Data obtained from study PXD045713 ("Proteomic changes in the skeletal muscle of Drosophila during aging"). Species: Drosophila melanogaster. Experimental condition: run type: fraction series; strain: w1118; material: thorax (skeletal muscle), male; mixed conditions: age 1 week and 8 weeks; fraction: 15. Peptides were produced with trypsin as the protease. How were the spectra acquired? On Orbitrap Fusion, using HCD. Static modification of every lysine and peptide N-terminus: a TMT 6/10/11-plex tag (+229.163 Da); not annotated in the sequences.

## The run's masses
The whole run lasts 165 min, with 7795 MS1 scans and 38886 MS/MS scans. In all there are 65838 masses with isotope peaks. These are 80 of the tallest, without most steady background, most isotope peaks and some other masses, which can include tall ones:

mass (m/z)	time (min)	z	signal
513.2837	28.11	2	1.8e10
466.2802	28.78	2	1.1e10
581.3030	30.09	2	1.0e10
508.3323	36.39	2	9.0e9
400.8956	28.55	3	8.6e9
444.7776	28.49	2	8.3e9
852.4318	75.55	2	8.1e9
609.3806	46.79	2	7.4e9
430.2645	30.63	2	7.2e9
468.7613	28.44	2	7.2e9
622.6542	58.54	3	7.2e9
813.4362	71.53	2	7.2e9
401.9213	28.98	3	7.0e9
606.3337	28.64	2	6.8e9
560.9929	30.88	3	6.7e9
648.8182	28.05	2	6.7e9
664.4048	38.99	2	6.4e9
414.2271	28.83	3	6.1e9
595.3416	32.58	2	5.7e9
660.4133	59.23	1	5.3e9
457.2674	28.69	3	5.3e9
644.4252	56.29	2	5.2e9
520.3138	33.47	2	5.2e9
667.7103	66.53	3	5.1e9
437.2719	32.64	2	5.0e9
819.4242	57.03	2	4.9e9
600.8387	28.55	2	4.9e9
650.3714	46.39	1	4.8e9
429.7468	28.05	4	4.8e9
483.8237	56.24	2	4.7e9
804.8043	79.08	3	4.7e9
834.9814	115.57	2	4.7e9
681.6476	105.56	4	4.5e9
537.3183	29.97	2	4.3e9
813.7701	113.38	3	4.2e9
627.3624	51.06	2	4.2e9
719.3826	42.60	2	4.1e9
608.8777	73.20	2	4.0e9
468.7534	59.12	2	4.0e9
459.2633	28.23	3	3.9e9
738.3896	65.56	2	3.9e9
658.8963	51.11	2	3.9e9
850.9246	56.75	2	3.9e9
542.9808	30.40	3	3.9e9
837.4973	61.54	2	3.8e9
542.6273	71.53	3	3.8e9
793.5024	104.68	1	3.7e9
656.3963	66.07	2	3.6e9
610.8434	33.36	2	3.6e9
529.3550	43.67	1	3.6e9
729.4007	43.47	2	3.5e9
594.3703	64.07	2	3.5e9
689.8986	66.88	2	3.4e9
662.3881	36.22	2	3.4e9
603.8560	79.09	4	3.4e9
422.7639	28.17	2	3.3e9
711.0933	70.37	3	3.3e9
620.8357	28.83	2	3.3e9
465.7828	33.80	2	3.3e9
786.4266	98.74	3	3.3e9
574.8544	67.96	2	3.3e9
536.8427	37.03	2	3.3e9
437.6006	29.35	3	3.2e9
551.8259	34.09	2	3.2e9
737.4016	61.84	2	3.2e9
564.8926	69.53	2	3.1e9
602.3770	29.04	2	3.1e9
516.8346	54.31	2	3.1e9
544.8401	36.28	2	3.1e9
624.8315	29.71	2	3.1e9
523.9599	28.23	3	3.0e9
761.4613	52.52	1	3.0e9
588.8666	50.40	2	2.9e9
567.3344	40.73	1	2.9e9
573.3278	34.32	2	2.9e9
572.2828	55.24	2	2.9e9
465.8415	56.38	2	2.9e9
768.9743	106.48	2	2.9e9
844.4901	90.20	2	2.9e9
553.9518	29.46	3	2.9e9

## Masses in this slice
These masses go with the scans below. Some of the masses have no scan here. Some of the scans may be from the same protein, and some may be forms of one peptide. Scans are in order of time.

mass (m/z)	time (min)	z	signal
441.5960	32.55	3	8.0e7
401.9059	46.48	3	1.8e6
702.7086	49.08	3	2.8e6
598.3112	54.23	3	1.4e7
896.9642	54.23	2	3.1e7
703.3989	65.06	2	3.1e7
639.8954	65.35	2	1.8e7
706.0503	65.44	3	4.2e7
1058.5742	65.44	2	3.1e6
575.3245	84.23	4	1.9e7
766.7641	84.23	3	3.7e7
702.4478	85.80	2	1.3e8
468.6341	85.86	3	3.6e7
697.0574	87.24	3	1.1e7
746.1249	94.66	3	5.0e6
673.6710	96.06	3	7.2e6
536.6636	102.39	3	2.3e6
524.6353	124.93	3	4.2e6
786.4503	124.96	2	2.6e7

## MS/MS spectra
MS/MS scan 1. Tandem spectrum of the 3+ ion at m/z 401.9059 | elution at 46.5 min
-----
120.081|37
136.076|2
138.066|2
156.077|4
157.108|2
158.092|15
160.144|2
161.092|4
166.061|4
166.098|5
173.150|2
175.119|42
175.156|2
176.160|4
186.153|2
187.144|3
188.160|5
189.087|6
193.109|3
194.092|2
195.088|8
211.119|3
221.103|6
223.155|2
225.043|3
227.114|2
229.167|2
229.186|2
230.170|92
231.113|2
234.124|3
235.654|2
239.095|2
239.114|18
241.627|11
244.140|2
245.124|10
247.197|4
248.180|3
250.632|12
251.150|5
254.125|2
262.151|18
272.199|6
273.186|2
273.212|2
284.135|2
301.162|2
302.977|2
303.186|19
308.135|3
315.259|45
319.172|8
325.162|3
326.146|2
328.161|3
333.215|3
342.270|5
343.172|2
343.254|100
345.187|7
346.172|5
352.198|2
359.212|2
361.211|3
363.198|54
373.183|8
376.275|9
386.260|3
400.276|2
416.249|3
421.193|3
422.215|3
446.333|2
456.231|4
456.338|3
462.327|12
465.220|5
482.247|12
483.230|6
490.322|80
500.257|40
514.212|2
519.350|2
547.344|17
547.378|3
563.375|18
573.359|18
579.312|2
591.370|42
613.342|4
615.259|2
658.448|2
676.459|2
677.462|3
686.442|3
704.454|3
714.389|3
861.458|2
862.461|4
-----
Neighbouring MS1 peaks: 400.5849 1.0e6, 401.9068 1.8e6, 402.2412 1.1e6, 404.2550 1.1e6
Fragment assignments: 175.12 = y1 +R, 262.15 = y2 +S, 363.20 = y3 +T, 500.26 = y4 +H, 250.63 = y4^2, 613.34 = y5 +I, 714.39 = y6 +T, 861.46 = y7 +F, 343.25 = b1 +I, 490.32 = b2 +F, 591.37 = b3 +T, 704.45 = b4 +I, 157.11 = y1-H2O, 158.09 = y1-NH3, 244.14 = y2-H2O, 245.12 = y2-NH3, 345.19 = y3-H2O, 346.17 = y3-NH3, 482.25 = y4-H2O, 483.23 = y4-NH3, 241.63 = y4-H2O^2, 573.36 = b3-H2O, 686.44 = b4-H2O, 315.26 = a1, 462.33 = a2, 563.38 = a3, 676.46 = a4, 161.09 = int(TS-CO), 189.09 = int(TS), 211.12 = int(HT-CO), 221.10 = int(HT-H2O), 223.16 = int(IH-CO), 239.11 = int(HT), 251.15 = int(IH), 308.14 = int(HTS-H2O), 326.15 = int(HTS), 352.20 = int(TIH), 120.08 = Imm-F, 230.17 = cleaved tag
Plausible peptides:
1. IFTIHTSR (prob. 99%)
Protein: 26S proteasome regulatory subunit 4 (Rpt2, P48601)

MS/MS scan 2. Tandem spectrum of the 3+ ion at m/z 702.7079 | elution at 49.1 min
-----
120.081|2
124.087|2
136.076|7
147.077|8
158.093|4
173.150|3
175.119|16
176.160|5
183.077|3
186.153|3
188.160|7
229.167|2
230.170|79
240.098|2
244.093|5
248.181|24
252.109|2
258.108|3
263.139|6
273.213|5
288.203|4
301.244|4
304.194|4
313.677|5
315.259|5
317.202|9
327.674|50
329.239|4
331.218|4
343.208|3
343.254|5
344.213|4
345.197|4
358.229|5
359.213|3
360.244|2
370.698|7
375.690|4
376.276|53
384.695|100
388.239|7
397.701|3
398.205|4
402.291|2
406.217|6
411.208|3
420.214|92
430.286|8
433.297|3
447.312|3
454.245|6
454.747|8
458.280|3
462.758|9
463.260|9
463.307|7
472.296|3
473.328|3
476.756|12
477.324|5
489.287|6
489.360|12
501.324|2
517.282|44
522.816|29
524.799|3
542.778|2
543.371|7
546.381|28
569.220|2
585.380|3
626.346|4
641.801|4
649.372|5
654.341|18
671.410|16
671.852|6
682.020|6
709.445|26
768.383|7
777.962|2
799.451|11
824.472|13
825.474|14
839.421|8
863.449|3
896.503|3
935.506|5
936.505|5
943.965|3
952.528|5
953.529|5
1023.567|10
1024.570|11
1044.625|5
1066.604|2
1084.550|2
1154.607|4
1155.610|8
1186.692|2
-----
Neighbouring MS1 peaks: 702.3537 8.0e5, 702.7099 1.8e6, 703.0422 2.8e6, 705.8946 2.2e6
Fragment assignments: 376.28 = y1 +K, 489.36 = y2 +L, 546.38 = y3 +G, 709.45 = y4 +Y, 824.47 = y5 +D, 952.53 = y6 +Q, 1023.57 = y7 +A, 1154.61 = y8 +M, 317.20 = b1 +S, 388.24 = b2 +A, 517.28 = b3 +E, 654.34 = b4 +H, 327.67 = b4^2, 768.38 = b5 +N, 384.70 = b5^2, 839.42 = b6 +A, 420.21 = b6^2, 476.76 = b7^2 +I, 935.51 = y6-NH3, 375.69 = b5-H2O^2, 411.21 = b6-H2O^2, 360.24 = a2, 489.29 = a3, 626.35 = a4, 244.09 = int(QD), 252.11 = int(HN), 136.08 = Imm-Y, 230.17 = cleaved tag, 936.51 = y6-NH3+i, 953.53 = y6+i, 1024.57 = y7+i
Plausible peptides:
1. SAEHNAIMAQDYGLK (prob. 99%)
Protein: Fatty acid synthase (FASN2, M9PB21)

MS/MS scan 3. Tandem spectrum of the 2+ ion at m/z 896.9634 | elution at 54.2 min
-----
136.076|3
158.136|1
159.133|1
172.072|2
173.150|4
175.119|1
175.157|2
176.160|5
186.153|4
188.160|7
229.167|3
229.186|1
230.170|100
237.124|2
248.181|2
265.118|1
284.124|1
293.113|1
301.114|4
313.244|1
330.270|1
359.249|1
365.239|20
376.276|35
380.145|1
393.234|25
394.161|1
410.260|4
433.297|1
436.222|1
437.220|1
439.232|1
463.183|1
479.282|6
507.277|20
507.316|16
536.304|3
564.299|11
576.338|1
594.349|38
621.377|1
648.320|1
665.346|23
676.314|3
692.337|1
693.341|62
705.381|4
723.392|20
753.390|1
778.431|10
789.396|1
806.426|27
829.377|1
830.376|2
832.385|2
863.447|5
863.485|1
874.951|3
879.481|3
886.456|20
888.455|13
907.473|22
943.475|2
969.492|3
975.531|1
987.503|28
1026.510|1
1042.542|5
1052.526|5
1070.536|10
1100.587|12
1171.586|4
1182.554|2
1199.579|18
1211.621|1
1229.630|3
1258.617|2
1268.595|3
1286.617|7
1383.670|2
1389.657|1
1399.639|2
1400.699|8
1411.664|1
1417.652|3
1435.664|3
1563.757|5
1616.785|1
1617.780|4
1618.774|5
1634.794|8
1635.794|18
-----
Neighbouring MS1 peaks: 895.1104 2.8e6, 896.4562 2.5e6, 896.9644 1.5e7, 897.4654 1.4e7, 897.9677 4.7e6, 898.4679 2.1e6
Fragment assignments: 376.28 = y1 +K, 507.32 = y2 +M, 594.35 = y3 +S, 723.39 = y4 +E, 886.46 = y5 +Y, 987.50 = y6 +T, 1100.59 = y7 +I, 1229.63 = y8 +E, 1400.70 = y10 +NG, 393.23 = b1 +Y, 507.28 = b2 +N, 564.30 = b3 +G, 693.34 = b4 +E, 806.43 = b5 +I, 907.47 = b6 +T, 1070.54 = b7 +Y, 1199.58 = b8 +E, 1286.62 = b9 +S, 1417.65 = b10 +M, 359.25 = y1-NH3, 576.34 = y3-H2O, 705.38 = y4-H2O, 969.49 = y6-H2O, 1211.62 = y8-H2O, 1383.67 = y10-NH3, 692.34 = y10-NH3^2, 676.31 = b4-NH3, 789.40 = b5-NH3, 1052.53 = b7-H2O, 1182.55 = b8-NH3, 1268.60 = b9-H2O, 1399.64 = b10-H2O, 365.24 = a1, 479.28 = a2, 536.30 = a3, 665.35 = a4, 778.43 = a5, 879.48 = a6, 1042.54 = a7, 1171.59 = a8, 1258.62 = a9, 1389.66 = a10, 888.46 = p-NH3^2, 172.07 = int(NG), 237.12 = int(TY-CO), 265.12 = int(TY), 293.11 = int(YE), 301.11 = int(NGE), 380.15 = int(YES), 394.16 = int(TYE), 136.08 = Imm-Y, 230.17 = cleaved tag
Plausible peptides:
1. YNGEITYESMK (prob. 99%)
Protein: Cytochrome P450 6a9 (Cyp6a9, Q27594)

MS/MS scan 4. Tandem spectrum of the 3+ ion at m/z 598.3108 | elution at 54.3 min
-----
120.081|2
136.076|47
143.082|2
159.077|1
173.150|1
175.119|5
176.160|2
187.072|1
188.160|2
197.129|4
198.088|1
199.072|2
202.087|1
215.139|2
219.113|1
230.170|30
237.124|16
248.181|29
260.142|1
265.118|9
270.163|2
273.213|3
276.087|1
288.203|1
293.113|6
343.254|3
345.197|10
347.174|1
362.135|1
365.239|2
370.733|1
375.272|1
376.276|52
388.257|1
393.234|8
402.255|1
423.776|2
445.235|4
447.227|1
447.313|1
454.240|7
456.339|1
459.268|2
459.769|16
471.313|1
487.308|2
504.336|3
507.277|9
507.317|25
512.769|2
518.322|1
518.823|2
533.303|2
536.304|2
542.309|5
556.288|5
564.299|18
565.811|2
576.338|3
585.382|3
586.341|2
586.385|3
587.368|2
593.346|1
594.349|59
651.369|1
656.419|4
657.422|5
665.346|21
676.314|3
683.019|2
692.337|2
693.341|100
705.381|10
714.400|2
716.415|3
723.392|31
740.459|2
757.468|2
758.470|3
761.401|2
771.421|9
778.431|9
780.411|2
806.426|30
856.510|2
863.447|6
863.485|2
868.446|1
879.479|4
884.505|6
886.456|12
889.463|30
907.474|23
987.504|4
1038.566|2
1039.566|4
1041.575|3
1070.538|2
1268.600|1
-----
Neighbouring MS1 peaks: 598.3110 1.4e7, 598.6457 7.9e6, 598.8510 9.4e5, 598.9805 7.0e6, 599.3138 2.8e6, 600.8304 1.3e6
The same neutral mass as scan 3, at another charge and at about the same time. The peaks in common include scan 3's b6, b7, y1, y2, y3, y4, y5 and y6.
Fragment assignments: 376.28 = y1 +K, 507.32 = y2 +M, 594.35 = y3 +S, 723.39 = y4 +E, 886.46 = y5 +Y, 987.50 = y6 +T, 393.23 = b1 +Y, 507.28 = b2 +N, 564.30 = b3 +G, 693.34 = b4 +E, 806.43 = b5 +I, 907.47 = b6 +T, 1070.54 = b7 +Y, 576.34 = y3-H2O, 705.38 = y4-H2O, 868.45 = y5-H2O, 692.34 = y10-NH3^2, 676.31 = b4-NH3, 889.46 = b6-H2O, 1268.60 = b9-H2O, 365.24 = a1, 536.30 = a3, 665.35 = a4, 778.43 = a5, 879.48 = a6, 159.08 = int(GE-CO), 187.07 = int(GE), 197.13 = int(IT-H2O), 215.14 = int(IT), 237.12 = int(TY-CO), 265.12 = int(TY), 293.11 = int(YE), 136.08 = Imm-Y, 230.17 = cleaved tag
Plausible peptides:
1. YNGEITYESMK (prob. 99%)
Protein: Cytochrome P450 6a9 (Cyp6a9, Q27594)

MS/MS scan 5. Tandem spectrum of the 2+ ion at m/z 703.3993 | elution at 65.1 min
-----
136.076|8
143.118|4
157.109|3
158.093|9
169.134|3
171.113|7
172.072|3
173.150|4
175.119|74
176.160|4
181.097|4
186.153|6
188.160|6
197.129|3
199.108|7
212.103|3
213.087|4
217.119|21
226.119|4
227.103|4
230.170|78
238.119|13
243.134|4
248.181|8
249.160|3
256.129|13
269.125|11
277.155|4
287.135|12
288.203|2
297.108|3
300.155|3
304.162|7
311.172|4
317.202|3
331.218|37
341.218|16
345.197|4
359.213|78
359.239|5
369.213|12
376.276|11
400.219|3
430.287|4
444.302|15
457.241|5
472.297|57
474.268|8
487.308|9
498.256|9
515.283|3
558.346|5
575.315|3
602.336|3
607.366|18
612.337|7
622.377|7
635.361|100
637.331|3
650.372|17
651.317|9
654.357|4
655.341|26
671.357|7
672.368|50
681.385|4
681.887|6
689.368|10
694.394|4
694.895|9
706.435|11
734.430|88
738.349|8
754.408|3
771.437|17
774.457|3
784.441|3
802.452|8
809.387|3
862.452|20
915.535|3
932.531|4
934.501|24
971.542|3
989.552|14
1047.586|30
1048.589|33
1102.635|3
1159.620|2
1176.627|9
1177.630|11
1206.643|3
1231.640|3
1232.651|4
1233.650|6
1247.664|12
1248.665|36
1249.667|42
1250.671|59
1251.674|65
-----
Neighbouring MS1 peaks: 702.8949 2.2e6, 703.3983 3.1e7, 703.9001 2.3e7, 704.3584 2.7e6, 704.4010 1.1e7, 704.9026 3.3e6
Fragment assignments: 175.12 = y1 +R, 304.16 = y2 +E, 474.27 = y4 +GI, 575.32 = y5 +T, 672.37 = y6 +P, 771.44 = y7 +V, 934.50 = y8 +Y, 1047.59 = y9 +L, 359.21 = b1 +E, 472.30 = b2 +L, 635.36 = b3 +Y, 734.43 = b4 +V, 932.53 = b6 +PT, 989.55 = b7 +G, 1102.64 = b8 +I, 157.11 = y1-H2O, 158.09 = y1-NH3, 287.14 = y2-NH3, 400.22 = y3-NH3, 457.24 = y4-NH3, 654.36 = y6-H2O, 655.34 = y6-NH3, 754.41 = y7-NH3, 971.54 = b7-H2O, 331.22 = a1, 444.30 = a2, 607.37 = a3, 706.44 = a4, 694.39 = p-H2O^2, 143.12 = int(GI-CO), 169.13 = int(VP-CO), 171.11 = int(GI), 181.10 = int(PT-H2O), 197.13 = int(VP), 199.11 = int(PT), 238.12 = int(PTG-H2O), 243.13 = int(IE), 249.16 = int(LY-CO), 256.13 = int(PTG), 277.16 = int(LY), 300.16 = int(GIE), 369.21 = int(PTGI), 498.26 = int(PTGIE), 136.08 = Imm-Y, 230.17 = cleaved tag, 1048.59 = y9+i
Plausible peptides:
1. ELYVPTGIER (prob. 99%)
Protein: Fatty acid synthase (FASN2, M9PB21)

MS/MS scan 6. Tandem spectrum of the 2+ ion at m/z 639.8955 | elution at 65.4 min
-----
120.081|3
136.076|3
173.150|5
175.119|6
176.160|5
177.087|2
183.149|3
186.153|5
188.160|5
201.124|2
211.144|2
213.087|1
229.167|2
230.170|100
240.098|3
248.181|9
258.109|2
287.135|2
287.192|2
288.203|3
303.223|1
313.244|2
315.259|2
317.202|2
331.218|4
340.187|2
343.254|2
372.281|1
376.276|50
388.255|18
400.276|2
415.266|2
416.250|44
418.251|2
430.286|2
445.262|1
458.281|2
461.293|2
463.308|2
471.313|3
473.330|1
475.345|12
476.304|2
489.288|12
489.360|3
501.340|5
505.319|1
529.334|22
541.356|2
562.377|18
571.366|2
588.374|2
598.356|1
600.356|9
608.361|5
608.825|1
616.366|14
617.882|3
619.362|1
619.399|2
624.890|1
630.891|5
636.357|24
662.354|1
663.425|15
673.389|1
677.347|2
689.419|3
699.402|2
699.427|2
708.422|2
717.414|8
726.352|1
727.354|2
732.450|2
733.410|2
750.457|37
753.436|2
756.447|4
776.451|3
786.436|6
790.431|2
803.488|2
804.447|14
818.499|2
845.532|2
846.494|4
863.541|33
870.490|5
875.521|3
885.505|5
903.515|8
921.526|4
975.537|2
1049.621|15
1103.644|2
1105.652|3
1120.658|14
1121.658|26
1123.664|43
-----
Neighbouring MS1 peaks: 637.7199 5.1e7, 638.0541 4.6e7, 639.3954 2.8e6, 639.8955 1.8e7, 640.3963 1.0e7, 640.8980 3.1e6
Fragment assignments: 376.28 = y1 +K, 475.35 = y2 +V, 562.38 = y3 +S, 663.43 = y4 +T, 750.46 = y5 +S, 863.54 = y6 +L, 416.25 = b1 +W, 529.33 = b2 +L, 616.37 = b3 +S, 717.41 = b4 +T, 804.45 = b5 +S, 903.52 = b6 +V, 732.45 = y5-H2O, 845.53 = y6-H2O, 598.36 = b3-H2O, 699.40 = b4-H2O, 786.44 = b5-H2O, 885.51 = b6-H2O, 388.26 = a1, 501.34 = a2, 588.37 = a3, 689.42 = a4, 776.45 = a5, 875.52 = a6, 630.89 = p-H2O^2, 201.12 = int(LS), 230.17 = cleaved tag
Plausible peptides:
1. WLSTSVK (prob. 99%)
Protein: Fatty acid synthase (FASN2, M9PB21)

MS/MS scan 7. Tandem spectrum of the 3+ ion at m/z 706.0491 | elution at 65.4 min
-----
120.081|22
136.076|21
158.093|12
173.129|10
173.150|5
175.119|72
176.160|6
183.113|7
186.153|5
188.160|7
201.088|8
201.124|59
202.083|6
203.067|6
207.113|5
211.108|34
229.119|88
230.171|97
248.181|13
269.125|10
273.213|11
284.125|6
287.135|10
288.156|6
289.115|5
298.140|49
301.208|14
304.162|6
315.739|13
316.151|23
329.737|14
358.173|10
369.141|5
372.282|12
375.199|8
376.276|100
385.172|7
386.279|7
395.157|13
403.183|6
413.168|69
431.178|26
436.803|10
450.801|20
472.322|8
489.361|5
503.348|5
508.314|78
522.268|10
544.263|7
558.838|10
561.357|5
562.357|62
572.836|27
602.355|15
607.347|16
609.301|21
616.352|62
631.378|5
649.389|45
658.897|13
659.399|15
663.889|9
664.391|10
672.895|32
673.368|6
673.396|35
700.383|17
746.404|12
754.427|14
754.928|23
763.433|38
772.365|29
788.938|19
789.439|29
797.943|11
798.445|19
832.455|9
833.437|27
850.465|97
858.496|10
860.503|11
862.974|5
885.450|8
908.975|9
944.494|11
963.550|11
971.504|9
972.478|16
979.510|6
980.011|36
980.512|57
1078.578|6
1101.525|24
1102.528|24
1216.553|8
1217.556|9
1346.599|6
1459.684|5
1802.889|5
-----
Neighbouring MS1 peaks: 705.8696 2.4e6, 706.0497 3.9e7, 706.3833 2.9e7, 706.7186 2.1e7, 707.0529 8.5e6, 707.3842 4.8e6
Fragment assignments: 175.12 = y1 +R, 304.16 = y2 +E, 375.20 = y3 +A, 522.27 = y4 +F, 609.30 = y5 +S, 772.37 = y6 +Y, 885.45 = y7 +I, 972.48 = y8 +S, 1101.53 = y9 +E, 1216.55 = y10 +D, 301.21 = b1 +A, 329.74 = b2^2 +K, 386.28 = b3^2 +L, 450.80 = b4^2 +E, 508.31 = b5^2 +D, 572.84 = b6^2 +E, 616.35 = b7^2 +S, 672.90 = b8^2 +I, 754.43 = b9^2 +Y, 797.94 = b10^2 +S, 158.09 = y1-NH3, 287.14 = y2-NH3, 358.17 = y3-NH3, 607.35 = b7-H2O^2, 663.89 = b8-H2O^2, 788.94 = b10-H2O^2, 273.21 = a1, 700.38 = p-NH3^3, 120.08 = Imm-F, 136.08 = Imm-Y, 230.17 = cleaved tag, 664.39 = b8-H2O^2+i, 673.40 = b8^2+i, 754.93 = b9^2+i, 789.44 = b10-H2O^2+i, 798.45 = b10^2+i, 1102.53 = y9+i, 1217.56 = y10+i
Plausible peptides:
1. AKLEDESIYSFAER (prob. 99%)
Protein: Protoporphyrinogen oxidase (Ppox, Q9U8D0)

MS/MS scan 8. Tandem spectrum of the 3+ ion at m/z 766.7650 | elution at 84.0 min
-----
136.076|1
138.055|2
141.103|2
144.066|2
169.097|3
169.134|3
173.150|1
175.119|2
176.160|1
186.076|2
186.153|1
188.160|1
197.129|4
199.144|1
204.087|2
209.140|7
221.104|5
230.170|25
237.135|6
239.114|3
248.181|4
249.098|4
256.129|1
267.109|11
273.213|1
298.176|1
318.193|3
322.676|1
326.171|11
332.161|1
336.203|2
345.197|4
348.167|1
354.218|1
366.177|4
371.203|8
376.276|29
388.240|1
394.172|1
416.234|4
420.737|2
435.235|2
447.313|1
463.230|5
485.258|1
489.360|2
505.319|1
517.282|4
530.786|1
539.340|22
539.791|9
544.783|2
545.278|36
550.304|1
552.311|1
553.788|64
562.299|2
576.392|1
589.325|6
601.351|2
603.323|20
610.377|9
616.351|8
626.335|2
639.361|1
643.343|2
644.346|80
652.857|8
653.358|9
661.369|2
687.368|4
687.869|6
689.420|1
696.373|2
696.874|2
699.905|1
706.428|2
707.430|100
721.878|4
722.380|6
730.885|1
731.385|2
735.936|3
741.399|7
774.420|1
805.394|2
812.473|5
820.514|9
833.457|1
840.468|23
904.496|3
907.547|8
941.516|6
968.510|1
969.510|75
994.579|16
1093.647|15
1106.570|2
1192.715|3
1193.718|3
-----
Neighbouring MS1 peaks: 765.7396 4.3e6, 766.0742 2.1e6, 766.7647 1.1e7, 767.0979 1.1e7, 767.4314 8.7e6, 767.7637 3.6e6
Fragment assignments: 376.28 = y1 +K, 539.34 = y2 +Y, 610.38 = y3 +A, 707.43 = y4 +P, 354.22 = y4^2, 820.51 = y5 +L, 907.55 = y6 +S, 994.58 = y7 +S, 1093.65 = y8 +V, 1192.72 = y9 +V, 345.20 = b1 +D, 416.23 = b2 +A, 545.28 = b3 +E, 644.35 = b4 +V, 741.40 = b5 +P, 840.47 = b6 +V, 969.51 = b7 +E, 1106.57 = b8 +H, 553.79 = b8^2, 603.32 = b9^2 +V, 652.86 = b10^2 +V, 696.37 = b11^2 +S, 689.42 = y4-H2O, 626.34 = b4-H2O, 544.78 = b8-H2O^2, 687.37 = b11-H2O^2, 730.89 = b12-H2O^2, 388.24 = a2, 517.28 = a3, 616.35 = a4, 812.47 = a6, 941.52 = a7, 141.10 = int(PA-CO), 169.10 = int(PA), 169.13 = int(VP-CO), 197.13 = int(VP), 199.14 = int(VV), 209.14 = int(HV-CO), 237.14 = int(HV), 239.11 = int(EH-CO), 249.10 = int(EH-H2O), 267.11 = int(EH), 298.18 = int(SLP), 326.17 = int(EVP), 332.16 = int(PAY), 336.20 = int(HVV), 348.17 = int(VEH-H2O), 366.18 = int(VEH), 463.23 = int(PVEH), 562.30 = int(PVEHV), 661.37 = int(PVEHVV), 136.08 = Imm-Y, 230.17 = cleaved tag, 653.36 = b10^2+i, 687.87 = b11-H2O^2+i, 696.87 = b11^2+i, 731.39 = b12-H2O^2+i, 1193.72 = y9+i
Plausible peptides:
1. DAEVPVEHVVSSLPAYK (prob. 99%)
Protein: Protoporphyrinogen oxidase (Ppox, Q9U8D0)

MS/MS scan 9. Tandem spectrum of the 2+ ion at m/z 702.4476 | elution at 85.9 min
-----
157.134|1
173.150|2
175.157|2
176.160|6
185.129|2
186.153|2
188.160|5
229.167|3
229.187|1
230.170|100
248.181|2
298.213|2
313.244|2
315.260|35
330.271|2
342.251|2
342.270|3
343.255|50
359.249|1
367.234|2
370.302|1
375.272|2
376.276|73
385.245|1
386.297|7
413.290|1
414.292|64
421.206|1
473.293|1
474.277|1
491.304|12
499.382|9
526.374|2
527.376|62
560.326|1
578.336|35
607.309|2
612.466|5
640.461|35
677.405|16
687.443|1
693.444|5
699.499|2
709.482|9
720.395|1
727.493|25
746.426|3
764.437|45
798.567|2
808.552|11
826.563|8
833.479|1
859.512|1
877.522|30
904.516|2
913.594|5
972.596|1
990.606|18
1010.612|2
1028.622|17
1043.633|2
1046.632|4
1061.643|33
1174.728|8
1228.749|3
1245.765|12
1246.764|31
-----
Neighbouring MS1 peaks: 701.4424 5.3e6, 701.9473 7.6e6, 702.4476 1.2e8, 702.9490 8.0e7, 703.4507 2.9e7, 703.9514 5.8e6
Fragment assignments: 376.28 = y1 +K, 491.30 = y2 +D, 578.34 = y3 +S, 677.41 = y4 +V, 764.44 = y5 +S, 877.52 = y6 +L, 990.61 = y7 +L, 1061.64 = y8 +A, 343.26 = b1 +I, 414.29 = b2 +A, 527.38 = b3 +L, 640.46 = b4 +L, 727.49 = b5 +S, 826.56 = b6 +V, 913.59 = b7 +S, 1028.62 = b8 +D, 359.25 = y1-NH3, 473.29 = y2-H2O, 474.28 = y2-NH3, 560.33 = y3-H2O, 746.43 = y5-H2O, 859.51 = y6-H2O, 972.60 = y7-H2O, 1043.63 = y8-H2O, 709.48 = b5-H2O, 808.55 = b6-H2O, 1010.61 = b8-H2O, 315.26 = a1, 386.30 = a2, 499.38 = a3, 612.47 = a4, 699.50 = a5, 798.57 = a6, 693.44 = p-H2O^2, 157.13 = int(AL-CO), 185.13 = int(AL), 298.21 = int(ALL), 385.25 = int(ALLS), 230.17 = cleaved tag
Plausible peptides:
1. IALLSVSDK (prob. 99%)
Protein: Bifunctional purine biosynthesis protein ATIC (BEST:GH11240, Q9VC18)

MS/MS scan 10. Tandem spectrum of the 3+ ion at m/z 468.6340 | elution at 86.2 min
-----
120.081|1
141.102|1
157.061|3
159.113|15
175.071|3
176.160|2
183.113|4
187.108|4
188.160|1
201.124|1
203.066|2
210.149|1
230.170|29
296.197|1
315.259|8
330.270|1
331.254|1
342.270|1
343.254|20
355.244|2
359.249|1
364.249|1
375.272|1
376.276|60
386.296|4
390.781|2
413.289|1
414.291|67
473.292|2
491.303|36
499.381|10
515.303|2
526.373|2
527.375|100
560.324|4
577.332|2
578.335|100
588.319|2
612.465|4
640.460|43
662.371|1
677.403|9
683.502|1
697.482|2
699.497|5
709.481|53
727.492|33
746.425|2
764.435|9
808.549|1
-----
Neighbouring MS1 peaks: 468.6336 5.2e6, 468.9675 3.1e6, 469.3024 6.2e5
The same neutral mass as scan 9, in a different charge state and at about the same time. The peaks in common include that scan's b3, b4, b5, y1, y2, y3, y4 and y5.
Fragment assignments: 376.28 = y1 +K, 491.30 = y2 +D, 578.34 = y3 +S, 677.40 = y4 +V, 764.44 = y5 +S, 343.25 = b1 +I, 414.29 = b2 +A, 527.38 = b3 +L, 640.46 = b4 +L, 727.49 = b5 +S, 359.25 = y1-NH3, 473.29 = y2-H2O, 560.32 = y3-H2O, 746.43 = y5-H2O, 709.48 = b5-H2O, 808.55 = b6-H2O, 315.26 = a1, 386.30 = a2, 499.38 = a3, 612.47 = a4, 699.50 = a5, 159.11 = int(SV-CO), 175.07 = int(SD-CO), 183.11 = int(LS-H2O), 187.11 = int(SV), 201.12 = int(LS), 203.07 = int(SD), 230.17 = cleaved tag
Plausible peptides:
1. IALLSVSDK (prob. 99%)
Protein: Bifunctional purine biosynthesis protein ATIC (BEST:GH11240, Q9VC18)

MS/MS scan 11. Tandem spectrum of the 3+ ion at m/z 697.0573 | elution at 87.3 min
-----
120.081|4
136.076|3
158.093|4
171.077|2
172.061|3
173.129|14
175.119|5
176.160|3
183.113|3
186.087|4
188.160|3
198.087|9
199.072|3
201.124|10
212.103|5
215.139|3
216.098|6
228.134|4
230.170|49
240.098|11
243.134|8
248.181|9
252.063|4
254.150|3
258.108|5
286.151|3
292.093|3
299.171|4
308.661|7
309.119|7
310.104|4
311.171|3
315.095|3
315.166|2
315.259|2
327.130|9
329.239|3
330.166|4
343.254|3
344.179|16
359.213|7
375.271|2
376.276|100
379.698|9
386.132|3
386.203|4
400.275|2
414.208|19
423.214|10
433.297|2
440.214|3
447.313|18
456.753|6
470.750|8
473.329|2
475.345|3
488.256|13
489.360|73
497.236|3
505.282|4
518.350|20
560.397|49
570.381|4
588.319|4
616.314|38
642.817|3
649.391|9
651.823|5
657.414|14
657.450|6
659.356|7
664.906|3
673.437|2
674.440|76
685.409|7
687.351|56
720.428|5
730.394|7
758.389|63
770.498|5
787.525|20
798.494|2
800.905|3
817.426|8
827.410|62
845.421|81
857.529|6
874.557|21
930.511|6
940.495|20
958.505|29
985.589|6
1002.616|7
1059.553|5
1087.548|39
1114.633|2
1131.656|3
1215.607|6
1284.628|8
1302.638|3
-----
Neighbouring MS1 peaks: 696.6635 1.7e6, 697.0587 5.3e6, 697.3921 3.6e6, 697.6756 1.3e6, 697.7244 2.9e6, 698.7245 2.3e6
Fragment assignments: 376.28 = y1 +K, 489.36 = y2 +L, 560.40 = y3 +A, 674.44 = y4 +N, 787.53 = y5 +L, 874.56 = y6 +S, 1002.62 = y7 +Q, 1131.66 = y8 +E, 359.21 = b1 +E, 488.26 = b2 +E, 616.31 = b3 +Q, 687.35 = b4 +A, 758.39 = b5 +A, 845.42 = b6 +S, 958.51 = b7 +L, 1087.55 = b8 +E, 1215.61 = b9 +Q, 1302.64 = b10 +S, 657.41 = y4-NH3, 770.50 = y5-NH3, 857.53 = y6-NH3, 985.59 = y7-NH3, 1114.63 = y8-NH3, 827.41 = b6-H2O, 940.50 = b7-H2O, 1284.63 = b10-H2O, 588.32 = a3, 659.36 = a4, 730.39 = a5, 817.43 = a6, 930.51 = a7, 1059.55 = a8, 158.09 = int(NA-CO), 173.13 = int(SL-CO), 183.11 = int(SL-H2O), 186.09 = int(NA), 198.09 = int(QS-H2O), 201.12 = int(SL), 215.14 = int(LE-CO), 216.10 = int(QS), 228.13 = int(LN), 240.10 = int(EQ-H2O), 243.13 = int(LE), 258.11 = int(EQ), 299.17 = int(LNA), 315.17 = int(SLN), 330.17 = int(SLE), 386.20 = int(SLNA), 230.17 = cleaved tag
Plausible peptides:
1. EEQAASLEQSLNALK (prob. 99%)
Protein: Golgin-245 (Golgin245, Q9W1R3)

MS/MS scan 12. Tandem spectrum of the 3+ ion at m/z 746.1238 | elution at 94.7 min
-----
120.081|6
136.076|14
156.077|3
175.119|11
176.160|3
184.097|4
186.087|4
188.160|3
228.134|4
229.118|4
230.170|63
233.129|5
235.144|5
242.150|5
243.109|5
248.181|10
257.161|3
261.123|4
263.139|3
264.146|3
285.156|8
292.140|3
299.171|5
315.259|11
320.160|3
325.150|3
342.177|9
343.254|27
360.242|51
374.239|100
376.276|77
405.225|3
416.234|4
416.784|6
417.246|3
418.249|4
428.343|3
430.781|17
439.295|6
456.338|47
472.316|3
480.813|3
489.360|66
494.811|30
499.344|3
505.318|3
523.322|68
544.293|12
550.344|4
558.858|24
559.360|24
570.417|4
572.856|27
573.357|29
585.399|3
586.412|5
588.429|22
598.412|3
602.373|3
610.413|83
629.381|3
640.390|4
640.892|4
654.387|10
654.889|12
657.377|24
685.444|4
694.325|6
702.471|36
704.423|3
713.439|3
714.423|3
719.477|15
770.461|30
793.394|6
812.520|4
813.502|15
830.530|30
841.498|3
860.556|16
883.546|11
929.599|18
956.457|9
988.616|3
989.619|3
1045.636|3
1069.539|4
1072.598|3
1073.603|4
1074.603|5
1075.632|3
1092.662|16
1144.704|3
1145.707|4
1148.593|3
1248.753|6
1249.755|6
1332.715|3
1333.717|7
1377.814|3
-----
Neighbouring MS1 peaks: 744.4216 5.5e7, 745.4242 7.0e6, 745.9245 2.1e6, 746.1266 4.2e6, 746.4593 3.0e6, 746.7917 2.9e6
Fragment assignments: 376.28 = y1 +K, 489.36 = y2 +I, 588.43 = y3 +V, 702.47 = y4 +N, 830.53 = y5 +Q, 929.60 = y6 +V, 1092.66 = y7 +Y, 1248.75 = y9 +GV, 343.25 = b1 +L, 456.34 = b2 +L, 610.41 = b4 +PG, 374.24 = b5^2 +H, 860.56 = b6 +I, 430.78 = b6^2, 988.62 = b7 +Q, 494.81 = b7^2, 1045.64 = b8 +G, 523.32 = b8^2, 1144.70 = b9 +V, 572.86 = b9^2, 654.39 = b10^2 +Y, 570.42 = y3-H2O, 685.44 = y4-NH3, 813.50 = y5-NH3, 1075.63 = y7-NH3, 315.26 = a1, 428.34 = a2, 186.09 = int(QG), 228.13 = int(VQ), 235.14 = int(VY-CO), 242.15 = int(IQ), 243.11 = int(QN), 263.14 = int(VY), 285.16 = int(QGV), 292.14 = int(PGH), 299.17 = int(IQG), 320.16 = int(GVY), 342.18 = int(VQN), 405.23 = int(LPGH), 136.08 = Imm-Y, 230.17 = cleaved tag, 573.36 = b9^2+i, 654.89 = b10^2+i, 989.62 = b7+i, 1145.71 = b9+i, 1249.76 = y9+i
Plausible peptides:
1. LLPGHIQGVYVQNVIK (prob. 99%)
Protein: AP-3 complex subunit delta (g, P54362)

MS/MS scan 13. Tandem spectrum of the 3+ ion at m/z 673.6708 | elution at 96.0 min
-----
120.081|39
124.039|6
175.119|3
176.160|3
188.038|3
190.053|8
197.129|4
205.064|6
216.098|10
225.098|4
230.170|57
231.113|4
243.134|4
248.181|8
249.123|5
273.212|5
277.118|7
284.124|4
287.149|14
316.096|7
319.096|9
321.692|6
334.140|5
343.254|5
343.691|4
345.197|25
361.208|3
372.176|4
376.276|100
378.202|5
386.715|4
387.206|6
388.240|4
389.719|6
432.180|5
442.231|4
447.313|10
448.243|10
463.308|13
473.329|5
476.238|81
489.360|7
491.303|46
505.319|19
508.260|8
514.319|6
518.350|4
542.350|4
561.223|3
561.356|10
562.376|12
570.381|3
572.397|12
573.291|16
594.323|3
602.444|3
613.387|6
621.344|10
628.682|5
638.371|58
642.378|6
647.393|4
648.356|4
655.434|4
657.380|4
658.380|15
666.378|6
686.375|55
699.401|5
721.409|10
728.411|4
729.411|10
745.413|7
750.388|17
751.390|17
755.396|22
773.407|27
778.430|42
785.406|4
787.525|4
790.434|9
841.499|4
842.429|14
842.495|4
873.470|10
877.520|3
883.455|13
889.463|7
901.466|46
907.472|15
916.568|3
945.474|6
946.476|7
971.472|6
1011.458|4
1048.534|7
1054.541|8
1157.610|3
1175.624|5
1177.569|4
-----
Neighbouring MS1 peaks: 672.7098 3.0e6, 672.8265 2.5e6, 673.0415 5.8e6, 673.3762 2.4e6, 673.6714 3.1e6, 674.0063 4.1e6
Fragment assignments: 376.28 = y1 +K, 491.30 = y2 +D, 638.37 = y3 +F, 785.41 = y4 +M[Oxidation], 842.43 = y5 +G, 971.47 = y6 +E, 345.20 = b1 +D, 476.24 = b2 +M, 573.29 = b3 +P, 686.38 = b4 +L, 773.41 = b5 +S, 901.47 = b6 +Q, 1048.53 = b7 +F, 1177.57 = b8 +E, 621.34 = y3-NH3, 721.41 = y4-CH4SO, 778.43 = y5-CH4SO, 907.47 = y6-CH4SO, 1054.54 = y7-CH4SO, 755.40 = b5-H2O, 883.46 = b6-H2O, 448.24 = a2, 658.38 = a4, 745.41 = a5, 873.47 = a6, 205.06 = int(GM[Oxidation]), 216.10 = int(SQ), 249.12 = int(FE-CO), 277.12 = int(FE), 334.14 = int(FEG), 120.08 = Imm-F, 230.17 = cleaved tag
Plausible peptides:
1. DMPLSQFEGM[Oxidation]FDK (prob. 99%)
Protein: Bifunctional purine biosynthesis protein ATIC (BEST:GH11240, Q9VC18)

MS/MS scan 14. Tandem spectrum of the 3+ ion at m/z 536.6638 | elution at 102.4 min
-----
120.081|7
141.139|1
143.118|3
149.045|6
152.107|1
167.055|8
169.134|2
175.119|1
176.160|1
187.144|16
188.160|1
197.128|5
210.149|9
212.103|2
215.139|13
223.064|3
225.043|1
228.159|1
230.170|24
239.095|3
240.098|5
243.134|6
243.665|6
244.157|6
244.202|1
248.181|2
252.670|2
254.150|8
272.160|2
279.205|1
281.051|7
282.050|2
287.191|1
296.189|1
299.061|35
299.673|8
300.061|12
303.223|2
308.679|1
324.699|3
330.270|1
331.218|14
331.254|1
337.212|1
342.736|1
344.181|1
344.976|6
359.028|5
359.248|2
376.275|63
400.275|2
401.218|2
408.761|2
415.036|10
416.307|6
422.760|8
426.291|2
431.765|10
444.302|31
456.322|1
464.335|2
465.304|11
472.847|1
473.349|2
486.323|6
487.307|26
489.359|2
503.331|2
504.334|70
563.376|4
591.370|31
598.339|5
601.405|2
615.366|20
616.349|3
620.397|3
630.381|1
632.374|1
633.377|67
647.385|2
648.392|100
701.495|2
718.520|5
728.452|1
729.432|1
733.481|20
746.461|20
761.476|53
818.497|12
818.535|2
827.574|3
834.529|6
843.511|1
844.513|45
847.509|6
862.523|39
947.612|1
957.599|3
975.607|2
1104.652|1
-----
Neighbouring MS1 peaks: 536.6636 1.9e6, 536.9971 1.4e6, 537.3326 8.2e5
Fragment assignments: 376.28 = y1 +K, 504.33 = y2 +Q, 252.67 = y2^2, 633.38 = y3 +E, 746.46 = y4 +L, 847.51 = y5 +T, 331.22 = b1 +T, 444.30 = b2 +I, 591.37 = b3 +F, 648.39 = b4 +G, 761.48 = b5 +L, 862.52 = b6 +T, 975.61 = b7 +L, 1104.65 = b8 +E, 359.25 = y1-NH3, 486.32 = y2-H2O, 487.31 = y2-NH3, 244.16 = y2-NH3^2, 615.37 = y3-H2O, 616.35 = y3-NH3, 308.68 = y3-NH3^2, 728.45 = y4-H2O, 729.43 = y4-NH3, 426.29 = b2-H2O, 630.38 = b4-H2O, 844.51 = b6-H2O, 957.60 = b7-H2O, 303.22 = a1, 416.31 = a2, 563.38 = a3, 620.40 = a4, 733.48 = a5, 834.53 = a6, 947.61 = a7, 187.14 = int(LT-CO), 197.13 = int(LT-H2O), 215.14 = int(LT), 243.13 = int(LE), 254.15 = int(GLT-H2O), 272.16 = int(GLT), 344.18 = int(TLE), 120.08 = Imm-F, 230.17 = cleaved tag
Plausible peptides:
1. TIFGLTLEQK (prob. 99%)
Protein: Bifunctional purine biosynthesis protein ATIC (BEST:GH11240, Q9VC18)

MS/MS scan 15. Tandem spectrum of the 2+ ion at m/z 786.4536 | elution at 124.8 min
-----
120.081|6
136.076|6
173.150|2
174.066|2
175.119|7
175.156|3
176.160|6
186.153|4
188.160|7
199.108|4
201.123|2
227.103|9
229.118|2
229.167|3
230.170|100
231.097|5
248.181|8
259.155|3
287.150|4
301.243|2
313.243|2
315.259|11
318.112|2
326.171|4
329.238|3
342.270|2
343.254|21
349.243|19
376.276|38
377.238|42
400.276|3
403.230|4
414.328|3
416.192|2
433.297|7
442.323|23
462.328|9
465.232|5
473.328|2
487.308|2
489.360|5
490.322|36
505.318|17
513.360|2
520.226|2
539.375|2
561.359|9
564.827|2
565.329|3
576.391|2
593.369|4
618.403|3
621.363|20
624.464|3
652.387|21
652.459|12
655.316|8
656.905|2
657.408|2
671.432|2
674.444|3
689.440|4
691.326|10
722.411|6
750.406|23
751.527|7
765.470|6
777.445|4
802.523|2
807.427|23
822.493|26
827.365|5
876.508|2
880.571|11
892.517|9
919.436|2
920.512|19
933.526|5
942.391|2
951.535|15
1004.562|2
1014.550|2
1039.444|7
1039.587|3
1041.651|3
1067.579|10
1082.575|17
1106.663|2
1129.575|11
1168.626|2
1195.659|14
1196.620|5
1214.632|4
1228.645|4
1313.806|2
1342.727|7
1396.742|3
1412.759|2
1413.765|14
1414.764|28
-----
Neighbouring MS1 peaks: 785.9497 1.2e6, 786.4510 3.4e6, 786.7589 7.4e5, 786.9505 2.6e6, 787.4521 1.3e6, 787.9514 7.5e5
Fragment assignments: 376.28 = y1 +K, 505.32 = y2 +E, 652.39 = y3 +F, 765.47 = y4 +L, 822.49 = y5 +G, 951.54 = y6 +E, 1082.58 = y7 +M, 1195.66 = y8 +L, 377.24 = b1 +F, 490.32 = b2 +L, 621.36 = b3 +M, 750.41 = b4 +E, 807.43 = b5 +G, 920.51 = b6 +L, 1067.58 = b7 +F, 1196.62 = b8 +E, 487.31 = y2-H2O, 933.53 = y6-H2O, 349.24 = a1, 462.33 = a2, 593.37 = a3, 722.41 = a4, 892.52 = a6, 1039.59 = a7, 1168.63 = a8, 777.45 = p-H2O^2, 318.11 = int(MEG), 120.08 = Imm-F, 230.17 = cleaved tag
Plausible peptides:
1. FLMEGLFEK (prob. 99%)
Protein: Protoporphyrinogen oxidase (Ppox, Q9U8D0)

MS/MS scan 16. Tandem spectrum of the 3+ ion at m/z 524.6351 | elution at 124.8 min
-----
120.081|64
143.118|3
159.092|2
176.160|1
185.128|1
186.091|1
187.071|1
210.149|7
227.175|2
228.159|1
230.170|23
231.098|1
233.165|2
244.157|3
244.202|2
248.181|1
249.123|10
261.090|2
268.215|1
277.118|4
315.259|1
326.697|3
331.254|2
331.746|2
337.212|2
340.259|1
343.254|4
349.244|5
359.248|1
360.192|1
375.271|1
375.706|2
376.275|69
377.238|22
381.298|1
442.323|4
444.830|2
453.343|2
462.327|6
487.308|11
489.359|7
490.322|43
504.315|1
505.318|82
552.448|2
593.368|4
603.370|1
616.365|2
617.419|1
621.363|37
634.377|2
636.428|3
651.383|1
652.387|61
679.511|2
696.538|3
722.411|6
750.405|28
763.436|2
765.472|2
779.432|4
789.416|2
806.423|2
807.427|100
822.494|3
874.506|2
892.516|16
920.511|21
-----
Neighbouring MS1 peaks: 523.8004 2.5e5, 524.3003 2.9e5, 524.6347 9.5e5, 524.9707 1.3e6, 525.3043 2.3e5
Same neutral mass as scan 15, at another charge and at about the same time. Recurring here: that scan's b4, b5, b6, y1, y2, y3, y4 and y5.
Fragment assignments: 376.28 = y1 +K, 505.32 = y2 +E, 652.39 = y3 +F, 326.70 = y3^2, 765.47 = y4 +L, 822.49 = y5 +G, 377.24 = b1 +F, 490.32 = b2 +L, 621.36 = b3 +M, 750.41 = b4 +E, 807.43 = b5 +G, 920.51 = b6 +L, 359.25 = y1-NH3, 487.31 = y2-H2O, 244.16 = y2-H2O^2, 634.38 = y3-H2O, 789.42 = b5-H2O, 349.24 = a1, 462.33 = a2, 593.37 = a3, 722.41 = a4, 779.43 = a5, 892.52 = a6, 187.07 = int(EG), 249.12 = int(FE-CO), 261.09 = int(ME), 277.12 = int(FE), 120.08 = Imm-F, 230.17 = cleaved tag
Plausible peptides:
1. FLMEGLFEK (prob. 99%)
Protein: Protoporphyrinogen oxidase (Ppox, Q9U8D0)

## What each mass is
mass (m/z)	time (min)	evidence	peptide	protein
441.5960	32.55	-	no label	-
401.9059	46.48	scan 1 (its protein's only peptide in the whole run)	IFTIHTSR	Rpt2 (rests on one peptide)
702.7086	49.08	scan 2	SAEHNAIMAQDYGLK	FASN2
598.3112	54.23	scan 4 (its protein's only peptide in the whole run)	YNGEITYESMK	Cyp6a9 (rests on one peptide)
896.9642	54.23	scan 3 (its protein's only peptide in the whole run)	YNGEITYESMK	Cyp6a9 (rests on one peptide)
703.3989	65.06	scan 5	ELYVPTGIER	FASN2
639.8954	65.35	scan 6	WLSTSVK	FASN2
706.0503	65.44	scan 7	AKLEDESIYSFAER	Ppox
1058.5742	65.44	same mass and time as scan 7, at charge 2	AKLEDESIYSFAER	Ppox
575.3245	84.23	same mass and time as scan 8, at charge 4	DAEVPVEHVVSSLPAYK	Ppox
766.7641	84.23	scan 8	DAEVPVEHVVSSLPAYK	Ppox
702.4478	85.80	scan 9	IALLSVSDK	Bifunctional purine biosynthesis protein ATIC (Q9VC18)
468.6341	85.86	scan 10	IALLSVSDK	Bifunctional purine biosynthesis protein ATIC (Q9VC18)
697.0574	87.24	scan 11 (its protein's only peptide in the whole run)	EEQAASLEQSLNALK	Golgin245 (rests on one peptide)
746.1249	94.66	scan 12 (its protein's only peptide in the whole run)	LLPGHIQGVYVQNVIK	g (rests on one peptide)
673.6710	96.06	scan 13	DMPLSQFEGM[Oxidation]FDK	Bifunctional purine biosynthesis protein ATIC (Q9VC18)
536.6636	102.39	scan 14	TIFGLTLEQK	Bifunctional purine biosynthesis protein ATIC (Q9VC18)
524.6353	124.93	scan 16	FLMEGLFEK	Ppox
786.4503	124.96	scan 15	FLMEGLFEK	Ppox

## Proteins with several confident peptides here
- Scans 2, 5 and 6: 3 peptides of Fatty acid synthase (FASN2, M9PB21). These scans cover residues 738-744, 1063-1072 and 2359-2373 of its 2410 residues.
- Scans 7, 8, 15 and 16: 3 peptides of Protoporphyrinogen oxidase (Ppox, Q9U8D0). These scans cover residues 137-150, 180-188 and 282-298 of its 475 residues.
- Scans 9, 10, 13 and 14: 3 peptides of Bifunctional purine biosynthesis protein ATIC (BEST:GH11240, Q9VC18). These scans cover residues 6-14, 378-387 and 500-512 of its 590 residues.